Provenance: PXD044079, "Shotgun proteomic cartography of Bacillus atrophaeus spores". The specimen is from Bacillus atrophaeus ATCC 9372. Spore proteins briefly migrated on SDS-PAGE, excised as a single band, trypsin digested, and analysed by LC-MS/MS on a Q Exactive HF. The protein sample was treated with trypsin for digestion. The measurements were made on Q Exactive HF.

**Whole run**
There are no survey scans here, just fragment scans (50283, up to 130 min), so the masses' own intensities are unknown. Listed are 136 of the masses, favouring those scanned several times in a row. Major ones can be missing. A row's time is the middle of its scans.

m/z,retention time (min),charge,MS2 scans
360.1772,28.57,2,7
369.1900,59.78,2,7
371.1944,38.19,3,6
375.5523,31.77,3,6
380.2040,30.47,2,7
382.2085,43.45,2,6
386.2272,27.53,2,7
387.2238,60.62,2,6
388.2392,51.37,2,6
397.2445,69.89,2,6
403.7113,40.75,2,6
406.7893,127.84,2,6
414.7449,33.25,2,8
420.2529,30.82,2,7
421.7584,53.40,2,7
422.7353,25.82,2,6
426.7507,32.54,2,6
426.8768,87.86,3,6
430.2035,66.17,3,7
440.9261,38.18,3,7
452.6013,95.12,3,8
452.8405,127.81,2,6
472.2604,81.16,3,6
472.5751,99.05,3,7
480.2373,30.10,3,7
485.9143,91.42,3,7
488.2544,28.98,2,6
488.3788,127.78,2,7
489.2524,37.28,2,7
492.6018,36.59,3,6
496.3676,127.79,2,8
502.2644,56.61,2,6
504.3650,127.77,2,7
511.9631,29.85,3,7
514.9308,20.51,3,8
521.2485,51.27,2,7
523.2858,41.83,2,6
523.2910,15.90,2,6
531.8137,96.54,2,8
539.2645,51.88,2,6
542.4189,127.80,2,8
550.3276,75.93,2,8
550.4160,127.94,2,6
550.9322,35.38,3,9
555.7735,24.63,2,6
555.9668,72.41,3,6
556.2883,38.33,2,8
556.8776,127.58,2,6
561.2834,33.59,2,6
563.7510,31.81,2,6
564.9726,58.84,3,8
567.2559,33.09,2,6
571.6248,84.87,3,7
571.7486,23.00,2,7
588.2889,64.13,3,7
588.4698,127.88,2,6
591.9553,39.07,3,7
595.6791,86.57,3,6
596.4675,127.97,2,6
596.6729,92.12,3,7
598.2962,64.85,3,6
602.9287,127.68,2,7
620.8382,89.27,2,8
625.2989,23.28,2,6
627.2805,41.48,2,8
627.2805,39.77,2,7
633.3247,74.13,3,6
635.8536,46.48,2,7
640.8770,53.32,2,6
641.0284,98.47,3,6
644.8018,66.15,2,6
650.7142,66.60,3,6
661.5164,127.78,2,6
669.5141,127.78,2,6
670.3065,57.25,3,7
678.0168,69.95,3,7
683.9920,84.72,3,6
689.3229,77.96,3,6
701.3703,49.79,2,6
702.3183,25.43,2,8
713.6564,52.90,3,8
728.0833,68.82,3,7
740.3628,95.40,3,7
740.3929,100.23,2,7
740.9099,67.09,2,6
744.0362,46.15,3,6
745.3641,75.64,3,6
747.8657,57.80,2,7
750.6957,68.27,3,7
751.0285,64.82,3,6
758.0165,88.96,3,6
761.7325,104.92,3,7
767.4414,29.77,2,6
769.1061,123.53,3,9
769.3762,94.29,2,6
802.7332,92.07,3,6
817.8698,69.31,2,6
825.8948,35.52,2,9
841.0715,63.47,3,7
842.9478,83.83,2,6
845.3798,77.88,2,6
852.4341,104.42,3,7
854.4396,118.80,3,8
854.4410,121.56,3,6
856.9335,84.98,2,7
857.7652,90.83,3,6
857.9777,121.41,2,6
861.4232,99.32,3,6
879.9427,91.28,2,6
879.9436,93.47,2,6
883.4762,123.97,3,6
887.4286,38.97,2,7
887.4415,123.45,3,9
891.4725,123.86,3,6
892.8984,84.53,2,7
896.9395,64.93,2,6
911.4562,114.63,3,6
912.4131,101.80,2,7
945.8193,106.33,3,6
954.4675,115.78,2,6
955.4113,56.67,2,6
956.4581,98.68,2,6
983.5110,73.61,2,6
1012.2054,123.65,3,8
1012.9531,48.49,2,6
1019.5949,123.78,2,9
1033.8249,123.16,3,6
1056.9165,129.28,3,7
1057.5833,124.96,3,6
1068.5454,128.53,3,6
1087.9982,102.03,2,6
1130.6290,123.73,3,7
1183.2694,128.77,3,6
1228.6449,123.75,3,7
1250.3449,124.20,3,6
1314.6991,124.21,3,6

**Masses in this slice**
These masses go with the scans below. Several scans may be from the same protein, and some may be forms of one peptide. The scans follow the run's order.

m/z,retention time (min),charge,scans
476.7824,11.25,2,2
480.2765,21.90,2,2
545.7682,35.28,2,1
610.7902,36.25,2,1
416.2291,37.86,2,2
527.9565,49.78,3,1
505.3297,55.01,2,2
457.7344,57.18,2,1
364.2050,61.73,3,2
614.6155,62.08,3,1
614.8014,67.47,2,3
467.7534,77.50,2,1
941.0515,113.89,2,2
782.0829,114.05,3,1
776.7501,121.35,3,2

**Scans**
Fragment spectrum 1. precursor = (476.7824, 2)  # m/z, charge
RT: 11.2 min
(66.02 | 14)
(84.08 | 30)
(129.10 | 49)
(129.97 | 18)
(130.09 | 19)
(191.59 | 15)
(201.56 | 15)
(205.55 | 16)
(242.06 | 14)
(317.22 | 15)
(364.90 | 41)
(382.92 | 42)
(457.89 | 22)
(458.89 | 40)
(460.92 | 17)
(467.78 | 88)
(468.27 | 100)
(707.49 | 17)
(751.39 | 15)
Annotated peaks: 468.27 is prec-NH3(2+); 467.78 is prec-H2O(2+); 129.10 is y1-H2O; 84.08 is K-NH3 immonium; 130.09 is y1-NH3; 317.22 is y3
Proposed peptides: {"QLKEHGLK": 0.60, "another sequence or form": 0.40}

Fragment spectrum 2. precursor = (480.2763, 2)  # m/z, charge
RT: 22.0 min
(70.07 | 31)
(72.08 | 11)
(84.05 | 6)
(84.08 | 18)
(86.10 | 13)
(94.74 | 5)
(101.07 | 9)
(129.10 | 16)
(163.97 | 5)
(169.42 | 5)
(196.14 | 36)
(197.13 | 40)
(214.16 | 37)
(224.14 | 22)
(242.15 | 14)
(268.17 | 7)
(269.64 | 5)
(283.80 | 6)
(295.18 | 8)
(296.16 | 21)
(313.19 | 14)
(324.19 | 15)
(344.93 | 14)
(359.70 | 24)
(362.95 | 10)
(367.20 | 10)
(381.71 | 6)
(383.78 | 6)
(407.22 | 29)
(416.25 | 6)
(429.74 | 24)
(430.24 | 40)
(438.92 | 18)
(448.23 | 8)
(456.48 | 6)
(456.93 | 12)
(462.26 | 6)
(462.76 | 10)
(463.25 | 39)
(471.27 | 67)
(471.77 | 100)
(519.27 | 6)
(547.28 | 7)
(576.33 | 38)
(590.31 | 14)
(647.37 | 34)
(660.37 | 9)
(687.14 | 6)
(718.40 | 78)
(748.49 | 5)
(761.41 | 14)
Annotated peaks: 471.77 is prec-NH3(2+); 718.40 is y6; 471.27 is prec-H2O(2+); 463.25 is y3; 576.33 is y4; 214.16 is a2; 647.37 is y5; 407.22 is b7(2+); 359.70 is y6(2+); 224.14 is b2-H2O; 296.16 is b3-NH3; 84.08 is K-NH3 immonium; 129.10 is y1-H2O; 324.19 is y5(2+); 242.15 is b2; 313.19 is b3; 86.10 is L/I immonium; 367.20 is b4-NH3; 101.07 is a1; 295.18 is b3-H2O; 416.25 is y7(2+); 84.05 is Q-NH3 immonium
Proposed peptides: {"QLAAIC[+57.0215]RK": 0.99}

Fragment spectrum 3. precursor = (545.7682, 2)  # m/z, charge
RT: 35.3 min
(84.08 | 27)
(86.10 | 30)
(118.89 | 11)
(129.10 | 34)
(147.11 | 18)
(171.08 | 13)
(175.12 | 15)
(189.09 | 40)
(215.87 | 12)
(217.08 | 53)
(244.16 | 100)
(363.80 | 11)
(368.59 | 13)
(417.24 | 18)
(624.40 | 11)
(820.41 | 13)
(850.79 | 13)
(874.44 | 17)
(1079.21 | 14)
Annotated peaks: 244.16 is y2; 217.08 is b2; 189.09 is a2; 129.10 is y1-H2O; 84.08 is K-NH3 immonium; 147.11 is y1; 874.44 is y8
Proposed peptides: {"SEETVSVDPK": 0.90}

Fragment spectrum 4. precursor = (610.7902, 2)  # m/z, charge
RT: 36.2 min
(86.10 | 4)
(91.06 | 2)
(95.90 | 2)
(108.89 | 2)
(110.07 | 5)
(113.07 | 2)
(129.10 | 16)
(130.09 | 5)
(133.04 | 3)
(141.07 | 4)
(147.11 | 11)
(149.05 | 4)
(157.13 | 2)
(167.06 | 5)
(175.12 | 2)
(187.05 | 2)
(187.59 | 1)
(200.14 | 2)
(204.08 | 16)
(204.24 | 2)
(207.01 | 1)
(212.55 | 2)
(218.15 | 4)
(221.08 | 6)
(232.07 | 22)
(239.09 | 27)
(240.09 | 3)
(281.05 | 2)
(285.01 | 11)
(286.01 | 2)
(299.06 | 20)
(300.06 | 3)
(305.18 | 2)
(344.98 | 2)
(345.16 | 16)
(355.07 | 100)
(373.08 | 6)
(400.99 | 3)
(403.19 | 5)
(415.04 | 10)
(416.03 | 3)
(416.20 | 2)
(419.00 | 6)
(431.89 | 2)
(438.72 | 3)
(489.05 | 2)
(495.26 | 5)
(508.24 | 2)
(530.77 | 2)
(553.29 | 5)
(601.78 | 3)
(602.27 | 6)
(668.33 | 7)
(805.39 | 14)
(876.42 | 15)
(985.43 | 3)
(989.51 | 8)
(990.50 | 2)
Annotated peaks: 232.07 is b2; 345.16 is b3; 204.08 is a2; 129.10 is y1-H2O; 876.42 is y8; 805.39 is y7; 147.11 is y1; 989.51 is y9; 668.33 is y6; 602.27 is prec-NH3(2+); 403.19 is y7(2+); 130.09 is y1-NH3; 553.29 is y5; 110.07 is H immonium; 495.26 is y9(2+); 86.10 is L/I immonium; 218.15 is y2; 601.78 is prec-H2O(2+); 438.72 is y8(2+); 985.43 is b9-H2O; 133.04 is a1; 305.18 is y3; 530.77 is y10(2+); 416.20 is b4; 200.14 is y2-H2O
Proposed peptides: {"C[+57.0215]ALAHDTFSAK": 0.99}

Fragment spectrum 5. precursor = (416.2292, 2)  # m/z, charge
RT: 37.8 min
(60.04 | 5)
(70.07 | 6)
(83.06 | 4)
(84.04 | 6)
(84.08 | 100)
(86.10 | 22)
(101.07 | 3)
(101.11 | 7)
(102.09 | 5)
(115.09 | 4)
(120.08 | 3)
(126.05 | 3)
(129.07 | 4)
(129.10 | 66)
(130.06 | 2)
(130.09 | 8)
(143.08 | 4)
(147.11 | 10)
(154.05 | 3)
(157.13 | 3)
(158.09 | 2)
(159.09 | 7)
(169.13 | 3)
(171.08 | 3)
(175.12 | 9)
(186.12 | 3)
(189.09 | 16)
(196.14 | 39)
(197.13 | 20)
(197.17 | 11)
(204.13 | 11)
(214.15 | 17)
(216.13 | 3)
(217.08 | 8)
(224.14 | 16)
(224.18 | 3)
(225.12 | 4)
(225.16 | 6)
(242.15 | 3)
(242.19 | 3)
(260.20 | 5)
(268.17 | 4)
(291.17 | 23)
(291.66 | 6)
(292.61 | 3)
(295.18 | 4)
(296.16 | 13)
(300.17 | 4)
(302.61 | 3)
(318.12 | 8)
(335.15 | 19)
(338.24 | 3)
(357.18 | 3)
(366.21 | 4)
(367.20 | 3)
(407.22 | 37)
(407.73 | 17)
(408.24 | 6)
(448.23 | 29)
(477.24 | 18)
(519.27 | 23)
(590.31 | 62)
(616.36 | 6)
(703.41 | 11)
Against scan 2, this peptide measures about 128.09 Da lighter. The peaks in common include scan 2's b2. Shifted by that mass: scan 2's y3 to 335.15 (y2 here), y4 to 448.23 (y3 here), y5 to 519.27 (y4 here), y6 to 590.31 (y5 here).
Annotated peaks: 590.31 is y5; 407.22 is prec-H2O(2+); 448.23 is y3; 519.27 is y4; 86.10 is L/I immonium; 335.15 is y2; 214.15 is a2; 224.14 is b2-H2O; 296.16 is b3-NH3; 175.12 is y1; 318.12 is y2-NH3; 84.04 is Q-NH3 immonium; 295.18 is b3-H2O; 366.21 is b4-H2O; 225.12 is b2-NH3; 101.07 is a1; 367.20 is b4-NH3; 242.15 is b2; 158.09 is y1-NH3
Proposed peptides: {"QLAAIC[+57.0215]R": 0.99}

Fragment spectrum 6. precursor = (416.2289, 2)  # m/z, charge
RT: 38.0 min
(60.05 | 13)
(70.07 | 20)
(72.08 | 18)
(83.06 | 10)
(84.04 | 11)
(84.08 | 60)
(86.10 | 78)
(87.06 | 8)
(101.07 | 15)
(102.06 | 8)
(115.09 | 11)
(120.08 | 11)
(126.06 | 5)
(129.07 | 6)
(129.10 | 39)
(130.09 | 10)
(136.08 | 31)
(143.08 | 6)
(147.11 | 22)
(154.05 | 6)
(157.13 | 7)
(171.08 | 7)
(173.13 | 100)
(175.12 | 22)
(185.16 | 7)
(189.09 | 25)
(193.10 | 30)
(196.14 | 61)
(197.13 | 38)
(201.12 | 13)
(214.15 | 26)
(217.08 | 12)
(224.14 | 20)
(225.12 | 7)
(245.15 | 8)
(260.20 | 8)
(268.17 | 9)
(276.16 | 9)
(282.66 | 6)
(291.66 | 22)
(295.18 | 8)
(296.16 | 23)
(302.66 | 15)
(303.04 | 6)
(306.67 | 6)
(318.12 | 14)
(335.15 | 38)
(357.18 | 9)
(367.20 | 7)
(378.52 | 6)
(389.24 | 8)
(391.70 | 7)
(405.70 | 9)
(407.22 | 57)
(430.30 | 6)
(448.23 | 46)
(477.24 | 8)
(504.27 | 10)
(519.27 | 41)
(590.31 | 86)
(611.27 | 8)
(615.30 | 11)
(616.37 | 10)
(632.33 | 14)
Same precursor as scan 5 and at about the same time. Shared peaks include scan 5's y1, y2, y3, y4 and y5.
Annotated peaks: 590.31 is y5; 86.10 is L/I immonium; 407.22 is prec-H2O(2+); 448.23 is y3; 519.27 is y4; 335.15 is y2; 214.15 is a2; 296.16 is b3-NH3; 175.12 is y1; 224.14 is b2-H2O; 101.07 is a1; 318.12 is y2-NH3; 84.04 is Q-NH3 immonium; 295.18 is b3-H2O; 367.20 is b4-NH3; 225.12 is b2-NH3
Proposed peptides: {"QLAAIC[+57.0215]R": 0.99}

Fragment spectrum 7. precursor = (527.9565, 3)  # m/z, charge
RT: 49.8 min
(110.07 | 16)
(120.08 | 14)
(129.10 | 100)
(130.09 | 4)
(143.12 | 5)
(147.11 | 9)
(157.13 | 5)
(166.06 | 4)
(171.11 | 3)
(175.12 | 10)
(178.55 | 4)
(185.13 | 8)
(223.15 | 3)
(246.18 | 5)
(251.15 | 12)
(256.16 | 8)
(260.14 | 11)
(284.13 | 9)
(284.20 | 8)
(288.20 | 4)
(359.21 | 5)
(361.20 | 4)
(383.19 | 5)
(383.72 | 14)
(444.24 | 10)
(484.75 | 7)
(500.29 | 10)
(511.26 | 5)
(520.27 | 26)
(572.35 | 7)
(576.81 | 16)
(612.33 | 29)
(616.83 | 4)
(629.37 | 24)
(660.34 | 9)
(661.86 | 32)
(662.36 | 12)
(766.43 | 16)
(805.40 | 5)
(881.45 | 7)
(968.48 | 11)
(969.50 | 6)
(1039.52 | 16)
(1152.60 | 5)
Annotated peaks: 661.86 is y13(2+); 612.33 is y12(2+); 520.27 is y10(2+); 629.37 is y6; 766.43 is y7; 576.81 is y11(2+); 1039.52 is y10; 110.07 is H immonium; 383.72 is y7(2+); 260.14 is b2; 968.48 is y9; 175.12 is y1; 256.16 is internal AIA; 185.13 is internal AI; 284.20 is internal VAI; 484.75 is y9(2+); 572.35 is y5; 881.45 is y8; 1152.60 is y11; 359.21 is b3; 511.26 is y10-H2O(2+); 157.13 is internal AI-CO; 143.12 is internal VA-CO; 288.20 is y2; 171.11 is internal VA
Proposed peptides: {"MKVAIASDHGGVQIR": 0.99}

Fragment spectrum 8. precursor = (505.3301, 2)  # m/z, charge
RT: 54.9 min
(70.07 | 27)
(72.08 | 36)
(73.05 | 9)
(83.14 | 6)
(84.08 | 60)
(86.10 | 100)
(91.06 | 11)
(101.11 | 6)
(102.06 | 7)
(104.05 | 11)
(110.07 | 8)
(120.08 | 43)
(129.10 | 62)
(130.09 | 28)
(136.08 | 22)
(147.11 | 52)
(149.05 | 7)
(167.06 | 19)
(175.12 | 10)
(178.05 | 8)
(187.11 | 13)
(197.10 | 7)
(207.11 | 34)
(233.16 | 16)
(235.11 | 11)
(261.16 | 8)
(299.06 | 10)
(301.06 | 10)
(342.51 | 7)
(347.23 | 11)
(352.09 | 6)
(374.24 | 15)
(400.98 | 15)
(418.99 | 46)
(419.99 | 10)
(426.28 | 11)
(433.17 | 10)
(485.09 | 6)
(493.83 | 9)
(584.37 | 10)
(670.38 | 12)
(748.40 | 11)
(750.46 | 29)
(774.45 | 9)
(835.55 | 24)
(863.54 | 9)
Annotated peaks: 86.10 is L/I immonium; 129.10 is y1-H2O; 84.08 is K-NH3 immonium; 147.11 is y1; 72.08 is V immonium; 750.46 is b8; 130.09 is y1-NH3; 70.07 is P immonium; 835.55 is a9; 374.24 is y4; 347.23 is b7(2+); 426.28 is b4; 584.37 is y6; 863.54 is b9; 197.10 is b2-NH3; 101.11 is K immonium
Proposed peptides: {"GRVLPIGGLK": 0.99}

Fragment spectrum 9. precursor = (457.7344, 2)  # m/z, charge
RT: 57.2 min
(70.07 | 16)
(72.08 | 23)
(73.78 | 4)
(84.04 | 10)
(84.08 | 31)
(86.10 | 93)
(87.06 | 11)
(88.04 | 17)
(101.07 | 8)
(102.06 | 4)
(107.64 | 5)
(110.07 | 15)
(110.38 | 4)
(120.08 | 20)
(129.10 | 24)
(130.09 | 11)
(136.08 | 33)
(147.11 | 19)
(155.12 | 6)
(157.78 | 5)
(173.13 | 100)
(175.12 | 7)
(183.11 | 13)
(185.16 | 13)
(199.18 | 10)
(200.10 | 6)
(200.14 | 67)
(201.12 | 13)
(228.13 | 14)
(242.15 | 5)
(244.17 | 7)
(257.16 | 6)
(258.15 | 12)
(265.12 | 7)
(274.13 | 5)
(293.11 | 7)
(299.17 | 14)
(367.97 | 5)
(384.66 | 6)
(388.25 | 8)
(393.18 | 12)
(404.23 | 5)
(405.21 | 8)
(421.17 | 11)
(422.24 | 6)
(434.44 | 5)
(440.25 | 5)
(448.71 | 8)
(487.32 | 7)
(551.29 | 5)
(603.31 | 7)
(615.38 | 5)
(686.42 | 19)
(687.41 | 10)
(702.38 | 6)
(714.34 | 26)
Annotated peaks: 173.13 is a2; 86.10 is L/I immonium; 136.08 is Y immonium; 84.08 is K-NH3 immonium; 714.34 is y5; 129.10 is y1-H2O; 120.08 is F immonium; 147.11 is y1; 201.12 is b2; 183.11 is b2-H2O; 130.09 is y1-NH3; 421.17 is internal YEQ; 84.04 is E-H2O immonium; 101.07 is Q immonium; 405.21 is y3-NH3; 293.11 is internal YE; 265.12 is internal YE-CO; 422.24 is y3; 102.06 is E immonium
Proposed peptides: {"SIYEQFK": 0.98}
Probably co-isolated: NLAQVLQK, charge 2, m/z 457.28; its peaks: 228.13 is b2; 299.17 is b3; 388.25 is y3; 487.32 is y4; 615.38 is y5; 686.42 is y6

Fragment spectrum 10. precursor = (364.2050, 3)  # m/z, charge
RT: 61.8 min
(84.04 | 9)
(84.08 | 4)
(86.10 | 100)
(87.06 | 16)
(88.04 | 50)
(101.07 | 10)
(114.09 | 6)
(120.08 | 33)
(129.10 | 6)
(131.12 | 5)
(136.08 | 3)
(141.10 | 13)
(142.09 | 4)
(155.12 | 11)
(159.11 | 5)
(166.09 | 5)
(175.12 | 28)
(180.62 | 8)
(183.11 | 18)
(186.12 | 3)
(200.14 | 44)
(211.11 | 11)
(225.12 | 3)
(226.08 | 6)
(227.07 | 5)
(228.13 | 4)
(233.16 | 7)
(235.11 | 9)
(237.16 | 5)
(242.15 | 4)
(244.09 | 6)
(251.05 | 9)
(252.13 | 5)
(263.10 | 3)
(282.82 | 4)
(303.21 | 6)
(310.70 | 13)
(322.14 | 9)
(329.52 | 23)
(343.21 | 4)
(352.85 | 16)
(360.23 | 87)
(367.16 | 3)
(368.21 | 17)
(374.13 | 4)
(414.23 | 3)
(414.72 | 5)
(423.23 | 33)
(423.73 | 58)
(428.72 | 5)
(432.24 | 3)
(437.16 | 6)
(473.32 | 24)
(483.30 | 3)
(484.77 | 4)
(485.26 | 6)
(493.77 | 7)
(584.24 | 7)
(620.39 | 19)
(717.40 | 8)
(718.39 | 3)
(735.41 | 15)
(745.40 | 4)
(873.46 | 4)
Annotated peaks: 86.10 is L/I immonium; 360.23 is y3; 423.73 is y7-NH3(2+); 88.04 is D immonium; 200.14 is a2; 120.08 is F immonium; 423.23 is y7-H2O(2+); 175.12 is y1; 473.32 is y4; 620.39 is y5; 368.21 is y6(2+); 87.06 is a1; 735.41 is y6; 310.70 is y5(2+); 211.11 is b2-NH3; 101.07 is Q immonium; 84.04 is Q-NH3 immonium; 235.11 is internal DF-CO; 717.40 is y6-H2O; 180.62 is y3(2+); 244.09 is internal QD; 303.21 is y2; 237.16 is y4(2+); 228.13 is b2; 343.21 is y3-NH3; 84.08 is K-NH3 immonium; 242.15 is internal LQ; 263.10 is internal DF; 432.24 is y7(2+); 718.39 is y6-NH3; 186.12 is internal GK
Proposed peptides: {"NLQDFIGKR": 0.99}

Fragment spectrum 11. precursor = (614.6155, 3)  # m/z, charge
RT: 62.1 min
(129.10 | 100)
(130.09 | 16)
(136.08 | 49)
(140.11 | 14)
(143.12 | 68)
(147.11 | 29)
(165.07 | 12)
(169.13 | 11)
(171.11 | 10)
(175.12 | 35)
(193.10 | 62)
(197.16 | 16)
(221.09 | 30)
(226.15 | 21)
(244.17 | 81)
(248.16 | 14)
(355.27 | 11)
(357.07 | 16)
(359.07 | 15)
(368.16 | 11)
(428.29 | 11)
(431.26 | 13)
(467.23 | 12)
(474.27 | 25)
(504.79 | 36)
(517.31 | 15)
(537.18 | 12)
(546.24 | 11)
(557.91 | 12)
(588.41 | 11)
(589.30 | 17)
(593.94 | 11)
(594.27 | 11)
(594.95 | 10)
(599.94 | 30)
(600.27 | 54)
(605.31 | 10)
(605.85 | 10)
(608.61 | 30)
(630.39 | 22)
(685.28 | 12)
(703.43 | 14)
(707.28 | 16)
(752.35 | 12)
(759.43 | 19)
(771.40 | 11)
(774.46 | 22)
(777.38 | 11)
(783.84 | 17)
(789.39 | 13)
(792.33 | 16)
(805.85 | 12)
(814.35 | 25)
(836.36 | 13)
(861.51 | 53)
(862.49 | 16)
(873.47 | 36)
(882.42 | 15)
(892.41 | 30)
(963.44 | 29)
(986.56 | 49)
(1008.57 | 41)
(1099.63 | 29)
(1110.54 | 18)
Annotated peaks: none made
Proposed peptides: no confident match

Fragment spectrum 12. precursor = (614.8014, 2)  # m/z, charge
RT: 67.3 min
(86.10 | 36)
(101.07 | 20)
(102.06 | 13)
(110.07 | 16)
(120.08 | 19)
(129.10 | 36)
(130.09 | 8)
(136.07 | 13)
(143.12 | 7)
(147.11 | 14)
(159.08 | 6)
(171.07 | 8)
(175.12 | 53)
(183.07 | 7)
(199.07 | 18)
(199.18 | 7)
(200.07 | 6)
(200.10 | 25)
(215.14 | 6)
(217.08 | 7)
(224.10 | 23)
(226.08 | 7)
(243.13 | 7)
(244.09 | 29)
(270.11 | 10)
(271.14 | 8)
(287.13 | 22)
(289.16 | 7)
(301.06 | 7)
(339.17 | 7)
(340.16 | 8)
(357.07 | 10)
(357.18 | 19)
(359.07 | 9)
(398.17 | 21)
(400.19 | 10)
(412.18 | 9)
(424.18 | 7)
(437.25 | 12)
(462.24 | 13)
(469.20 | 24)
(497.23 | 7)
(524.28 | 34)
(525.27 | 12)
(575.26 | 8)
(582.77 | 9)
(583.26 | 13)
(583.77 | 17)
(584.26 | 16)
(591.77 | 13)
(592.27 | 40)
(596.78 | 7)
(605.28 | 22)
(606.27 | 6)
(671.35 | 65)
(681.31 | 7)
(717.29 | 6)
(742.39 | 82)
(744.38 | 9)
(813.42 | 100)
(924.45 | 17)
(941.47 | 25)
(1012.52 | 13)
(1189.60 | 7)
Annotated peaks: 813.42 is y7; 742.39 is y6; 671.35 is y5; 175.12 is y1; 524.28 is y4; 941.47 is y8; 200.10 is internal AQ; 469.20 is b5-H2O; 287.13 is internal SAQ; 398.17 is b4-H2O; 101.07 is Q immonium; 120.08 is F immonium; 199.07 is b2-H2O; 924.45 is y8-NH3; 462.24 is y8-H2O(2+); 136.07 is Y immonium; 102.06 is a1; 1012.52 is y9; 437.25 is y3; 270.11 is b3-H2O; 271.14 is internal AQA; 217.08 is b2; 159.08 is internal SA
Proposed peptides: {"ESAQAAFSYVR": 0.99}

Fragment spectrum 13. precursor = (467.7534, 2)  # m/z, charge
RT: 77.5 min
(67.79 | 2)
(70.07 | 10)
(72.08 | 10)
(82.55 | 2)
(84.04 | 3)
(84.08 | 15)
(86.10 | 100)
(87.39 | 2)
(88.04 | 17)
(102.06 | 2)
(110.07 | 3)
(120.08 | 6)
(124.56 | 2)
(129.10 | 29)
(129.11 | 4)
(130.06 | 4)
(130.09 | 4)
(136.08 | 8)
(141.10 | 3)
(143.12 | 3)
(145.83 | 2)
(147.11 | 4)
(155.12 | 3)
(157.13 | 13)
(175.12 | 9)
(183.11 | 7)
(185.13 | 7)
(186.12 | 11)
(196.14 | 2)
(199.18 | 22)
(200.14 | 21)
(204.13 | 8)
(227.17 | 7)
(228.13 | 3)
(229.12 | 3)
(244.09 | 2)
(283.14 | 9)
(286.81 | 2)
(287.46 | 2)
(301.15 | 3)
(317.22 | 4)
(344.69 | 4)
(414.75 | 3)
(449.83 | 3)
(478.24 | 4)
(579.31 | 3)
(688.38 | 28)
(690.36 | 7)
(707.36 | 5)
Relative to scan 10, this peptide measures about 156.10 Da lighter. The peaks in common include scan 10's b2. Shifted by that mass: scan 10's y2 to 147.11 (y1 here), y3 to 204.13 (y2 here), y4 to 317.22 (y3 here), y6 to 579.31 (y5 here).
Annotated peaks: 86.10 is L/I immonium; 129.10 is y1-H2O; 200.14 is a2; 88.04 is D immonium; 84.08 is K-NH3 immonium; 186.12 is y2-H2O; 204.13 is y2; 120.08 is F immonium; 707.36 is y6; 147.11 is y1; 130.09 is y1-NH3; 317.22 is y3; 579.31 is y5; 84.04 is Q-NH3 immonium; 228.13 is b2
Proposed peptides: {"NLQDFIGK": 0.99}

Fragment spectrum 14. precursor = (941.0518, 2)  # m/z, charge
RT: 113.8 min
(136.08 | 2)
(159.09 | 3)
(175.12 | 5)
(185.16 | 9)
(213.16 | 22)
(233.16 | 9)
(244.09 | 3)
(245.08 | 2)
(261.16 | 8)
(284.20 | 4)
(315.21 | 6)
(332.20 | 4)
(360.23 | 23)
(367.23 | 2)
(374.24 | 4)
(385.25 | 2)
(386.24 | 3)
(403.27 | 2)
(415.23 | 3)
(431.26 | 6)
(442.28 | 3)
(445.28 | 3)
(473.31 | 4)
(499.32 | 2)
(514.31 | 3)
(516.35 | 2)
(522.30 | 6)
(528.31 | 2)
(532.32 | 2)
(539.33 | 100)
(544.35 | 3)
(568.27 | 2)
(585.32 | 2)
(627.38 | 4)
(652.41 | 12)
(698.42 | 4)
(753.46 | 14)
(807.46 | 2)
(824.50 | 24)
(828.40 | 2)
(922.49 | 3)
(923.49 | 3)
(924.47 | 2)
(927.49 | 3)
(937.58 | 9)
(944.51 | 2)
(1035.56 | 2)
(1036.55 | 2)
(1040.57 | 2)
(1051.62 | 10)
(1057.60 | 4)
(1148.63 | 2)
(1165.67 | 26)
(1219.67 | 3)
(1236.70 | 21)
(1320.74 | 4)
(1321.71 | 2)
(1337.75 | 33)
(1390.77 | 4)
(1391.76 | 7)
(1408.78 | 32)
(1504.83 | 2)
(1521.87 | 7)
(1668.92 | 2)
Annotated peaks: 539.33 is y5; 1337.75 is y13; 1408.78 is y14; 1165.67 is y11; 824.50 is y8; 360.23 is b3; 213.16 is b2; 1236.70 is y12; 753.46 is y7; 652.41 is y6; 1051.62 is y10; 233.16 is internal LF-CO; 185.16 is a2; 937.58 is y9; 261.16 is internal LF; 1391.76 is y14-NH3; 1521.87 is y15; 522.30 is y5-NH3; 175.12 is y1; 332.20 is internal FIA; 1057.60 is b10; 1390.77 is y14-H2O; 473.31 is b4; 374.24 is internal LFI; 698.42 is b7-H2O; 627.38 is b6-H2O; 544.35 is b5; 445.28 is internal LFIA; 442.28 is y4; 927.49 is b9-NH3; 1219.67 is y12-NH3; 385.25 is y3; 944.51 is b9; 1148.63 is y11-NH3; 1040.57 is b10-NH3; 516.35 is a5; 1504.83 is y15-NH3
Proposed peptides: {"VLFIATANNLATIPGPLR": 0.99}

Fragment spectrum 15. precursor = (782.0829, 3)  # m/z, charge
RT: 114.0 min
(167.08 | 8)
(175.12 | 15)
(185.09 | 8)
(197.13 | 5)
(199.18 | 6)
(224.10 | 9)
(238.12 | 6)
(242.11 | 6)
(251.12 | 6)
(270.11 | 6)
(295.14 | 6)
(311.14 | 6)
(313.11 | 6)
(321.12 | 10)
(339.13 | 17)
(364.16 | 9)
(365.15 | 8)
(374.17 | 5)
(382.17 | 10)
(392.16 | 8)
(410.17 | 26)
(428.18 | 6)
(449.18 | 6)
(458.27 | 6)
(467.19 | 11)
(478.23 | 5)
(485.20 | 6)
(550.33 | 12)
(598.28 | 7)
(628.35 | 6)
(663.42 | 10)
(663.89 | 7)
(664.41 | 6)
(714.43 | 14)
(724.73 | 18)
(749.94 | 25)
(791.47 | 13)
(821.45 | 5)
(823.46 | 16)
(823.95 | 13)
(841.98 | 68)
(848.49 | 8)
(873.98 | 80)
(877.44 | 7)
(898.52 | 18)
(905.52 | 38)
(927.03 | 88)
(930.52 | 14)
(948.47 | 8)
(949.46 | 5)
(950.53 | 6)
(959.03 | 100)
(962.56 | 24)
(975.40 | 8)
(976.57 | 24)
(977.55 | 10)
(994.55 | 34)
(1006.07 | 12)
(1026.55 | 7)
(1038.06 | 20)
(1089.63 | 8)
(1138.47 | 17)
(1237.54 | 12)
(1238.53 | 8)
Annotated peaks: 959.03 is y19(2+); 927.03 is y19-CH4SO(2+); 873.98 is y17(2+); 841.98 is y17-CH4SO(2+); 994.55 is y20(2+); 410.17 is b5-H2O; 749.94 is y15(2+); 962.56 is y20-CH4SO(2+); 1038.06 is y21(2+); 724.73 is y22(3+); 898.52 is y18-CH4SO(2+); 339.13 is b4-H2O; 823.46 is y16(2+); 175.12 is y1; 714.43 is y14(2+); 930.52 is y18(2+); 1006.07 is y21-CH4SO(2+); 467.19 is b6-H2O; 185.09 is internal PS; 167.08 is internal PS-H2O; 598.28 is b7; 485.20 is b6; 428.18 is b5; 950.53 is y19-NH3(2+); 270.11 is b3; 242.11 is a3; 458.27 is y4; 197.13 is internal PV
Proposed peptides: {"DGPSAGITM[+15.9949]ATALVSALTGRPVSR": 0.90}

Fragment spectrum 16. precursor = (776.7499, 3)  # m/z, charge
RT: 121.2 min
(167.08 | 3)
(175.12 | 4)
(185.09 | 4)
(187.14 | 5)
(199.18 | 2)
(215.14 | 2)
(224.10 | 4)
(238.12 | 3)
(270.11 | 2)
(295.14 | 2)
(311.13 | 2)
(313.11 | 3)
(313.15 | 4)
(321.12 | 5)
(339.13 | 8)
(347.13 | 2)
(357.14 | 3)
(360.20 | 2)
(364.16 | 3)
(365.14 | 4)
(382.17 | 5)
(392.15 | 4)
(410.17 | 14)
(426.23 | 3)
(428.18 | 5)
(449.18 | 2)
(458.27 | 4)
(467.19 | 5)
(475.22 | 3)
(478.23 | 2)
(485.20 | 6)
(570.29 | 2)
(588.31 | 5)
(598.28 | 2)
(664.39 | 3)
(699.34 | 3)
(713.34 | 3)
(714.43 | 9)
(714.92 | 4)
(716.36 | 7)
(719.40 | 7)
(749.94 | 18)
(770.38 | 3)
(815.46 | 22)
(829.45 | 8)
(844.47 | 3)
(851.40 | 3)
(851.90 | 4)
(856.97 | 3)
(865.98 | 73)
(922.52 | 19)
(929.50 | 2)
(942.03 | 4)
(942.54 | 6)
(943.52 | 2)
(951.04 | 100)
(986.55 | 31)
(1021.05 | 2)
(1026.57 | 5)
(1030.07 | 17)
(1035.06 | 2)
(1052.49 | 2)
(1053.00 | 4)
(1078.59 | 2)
Against scan 15, this peptide measures about 16.00 Da lighter. Recurring here: that scan's b3, b5, b6, b7, y1, y4, y14(2+) and y15(2+). Moved by the same mass, divided by the ion's charge: scan 15's y16(2+) to 815.46, y17(2+) to 865.98, y18(2+) to 922.52, y19(2+) to 951.04, y20(2+) to 986.55.
Annotated peaks: 951.04 is y19(2+); 865.98 is y17(2+); 986.55 is y20(2+); 815.46 is y16(2+); 922.52 is y18(2+); 749.94 is y15(2+); 1030.07 is y21(2+); 410.17 is b5-H2O; 714.43 is y14(2+); 339.13 is b4-H2O; 719.40 is y22(3+); 942.54 is y19-H2O(2+)+i; 485.20 is b6; 187.14 is internal IT-CO; 467.19 is b6-H2O; 428.18 is b5; 1026.57 is y10-NH3; 942.03 is y19-H2O(2+); 313.15 is internal GPSA; 458.27 is y4; 175.12 is y1; 185.09 is internal PS; 167.08 is internal PS-H2O; 856.97 is y17-H2O(2+); 426.23 is internal PSAGI; 357.14 is b4; 699.34 is b8; 1078.59 is y22(2+); 215.14 is internal IT; 1021.05 is y21-H2O(2+); 270.11 is b3; 570.29 is a7; 598.28 is b7
Proposed peptides: {"DGPSAGITMATALVSALTGRPVSR": 0.90}

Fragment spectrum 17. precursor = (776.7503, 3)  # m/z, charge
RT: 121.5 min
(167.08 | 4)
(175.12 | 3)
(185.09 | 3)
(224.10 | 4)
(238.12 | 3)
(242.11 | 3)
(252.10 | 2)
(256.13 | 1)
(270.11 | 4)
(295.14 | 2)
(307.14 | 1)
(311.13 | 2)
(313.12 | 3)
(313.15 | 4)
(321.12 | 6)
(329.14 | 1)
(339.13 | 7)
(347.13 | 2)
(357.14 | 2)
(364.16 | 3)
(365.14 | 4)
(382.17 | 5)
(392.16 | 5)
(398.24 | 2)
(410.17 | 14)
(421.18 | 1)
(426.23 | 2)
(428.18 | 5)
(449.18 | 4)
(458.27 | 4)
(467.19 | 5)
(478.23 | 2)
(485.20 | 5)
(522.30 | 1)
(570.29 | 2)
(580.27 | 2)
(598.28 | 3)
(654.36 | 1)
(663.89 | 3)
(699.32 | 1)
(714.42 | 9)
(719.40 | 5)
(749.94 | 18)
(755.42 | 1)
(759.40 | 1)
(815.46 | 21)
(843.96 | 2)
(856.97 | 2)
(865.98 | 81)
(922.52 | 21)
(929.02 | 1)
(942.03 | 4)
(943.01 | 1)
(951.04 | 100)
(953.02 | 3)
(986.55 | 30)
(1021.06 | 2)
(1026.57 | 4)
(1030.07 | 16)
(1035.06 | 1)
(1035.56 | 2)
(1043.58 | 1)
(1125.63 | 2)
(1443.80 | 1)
Same precursor as scan 16 and at about the same time. Shared peaks include that scan's y15(2+), y16(2+), y17(2+), y18(2+), y19(2+), y20(2+), y21(2+) and y22(3+).
Annotated peaks: 951.04 is y19(2+); 865.98 is y17(2+); 986.55 is y20(2+); 922.52 is y18(2+); 815.46 is y16(2+); 749.94 is y15(2+); 1030.07 is y21(2+); 410.17 is b5-H2O; 714.42 is y14(2+); 339.13 is b4-H2O; 719.40 is y22(3+); 467.19 is b6-H2O; 428.18 is b5; 485.20 is b6; 458.27 is y4; 1026.57 is y10-NH3; 167.08 is internal PS-H2O; 313.15 is internal GPSA; 270.11 is b3; 942.03 is y19-H2O(2+); 598.28 is b7; 663.89 is y13(2+); 185.09 is internal PS; 238.12 is internal PSA-H2O; 175.12 is y1; 242.11 is a3; 1125.63 is y11-NH3; 1021.06 is y21-H2O(2+); 357.14 is b4; 856.97 is y17-H2O(2+); 580.27 is b7-H2O; 570.29 is a7; 252.10 is b3-H2O; 426.23 is internal PSAGI; 256.13 is internal PSA; 522.30 is y10(2+); 699.32 is b8; 329.14 is a4; 654.36 is y6-NH3
Proposed peptides: {"DGPSAGITMATALVSALTGRPVSR": 0.99}

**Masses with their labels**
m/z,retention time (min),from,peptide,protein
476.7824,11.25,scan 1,QLKEHGLK (uncertain),"lon, if the peptide is right"
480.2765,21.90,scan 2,QLAAIC[+57.0215]RK,lon
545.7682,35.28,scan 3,SEETVSVDPK,udk
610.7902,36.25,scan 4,C[+57.0215]ALAHDTFSAK,Ribose-5-phosphate isomerase B (A0ABM5M268)
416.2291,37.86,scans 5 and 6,QLAAIC[+57.0215]R,lon
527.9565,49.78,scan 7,MKVAIASDHGGVQIR,Ribose-5-phosphate isomerase B (A0ABM5M268)
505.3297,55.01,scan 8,GRVLPIGGLK,lon
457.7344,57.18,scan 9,SIYEQFK,udk
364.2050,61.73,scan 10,NLQDFIGKR,lon
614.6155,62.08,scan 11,unknown,-
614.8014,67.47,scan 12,ESAQAAFSYVR,lon
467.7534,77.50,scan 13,NLQDFIGK,lon
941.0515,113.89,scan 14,VLFIATANNLATIPGPLR,lon
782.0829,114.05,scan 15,DGPSAGITM[+15.9949]ATALVSALTGRPVSR,lon
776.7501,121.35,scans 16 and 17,DGPSAGITMATALVSALTGRPVSR,lon

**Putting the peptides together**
- Scans 2, 5, 6, 8, 10, 12, 13, 14, 15, 16 and 17: 8 peptides of Lon protease (lon, A0ABM5LZH6). These scans cover residues 464-481, 546-553, 572-580, 634-644, 674-697 and 709-718 of its 774 residues. Scan 1 may belong here too.
- Scans 3 and 9: 2 peptides of Uridine kinase (udk, A0ABM5LZF8). These scans cover residues 24-30 and 96-105 of its 211 residues.
- Scans 4 and 7: 2 peptides of Ribose-5-phosphate isomerase B (BATR1942_16420, A0ABM5M268). These scans cover residues 1-15 and 84-94 of its 149 residues.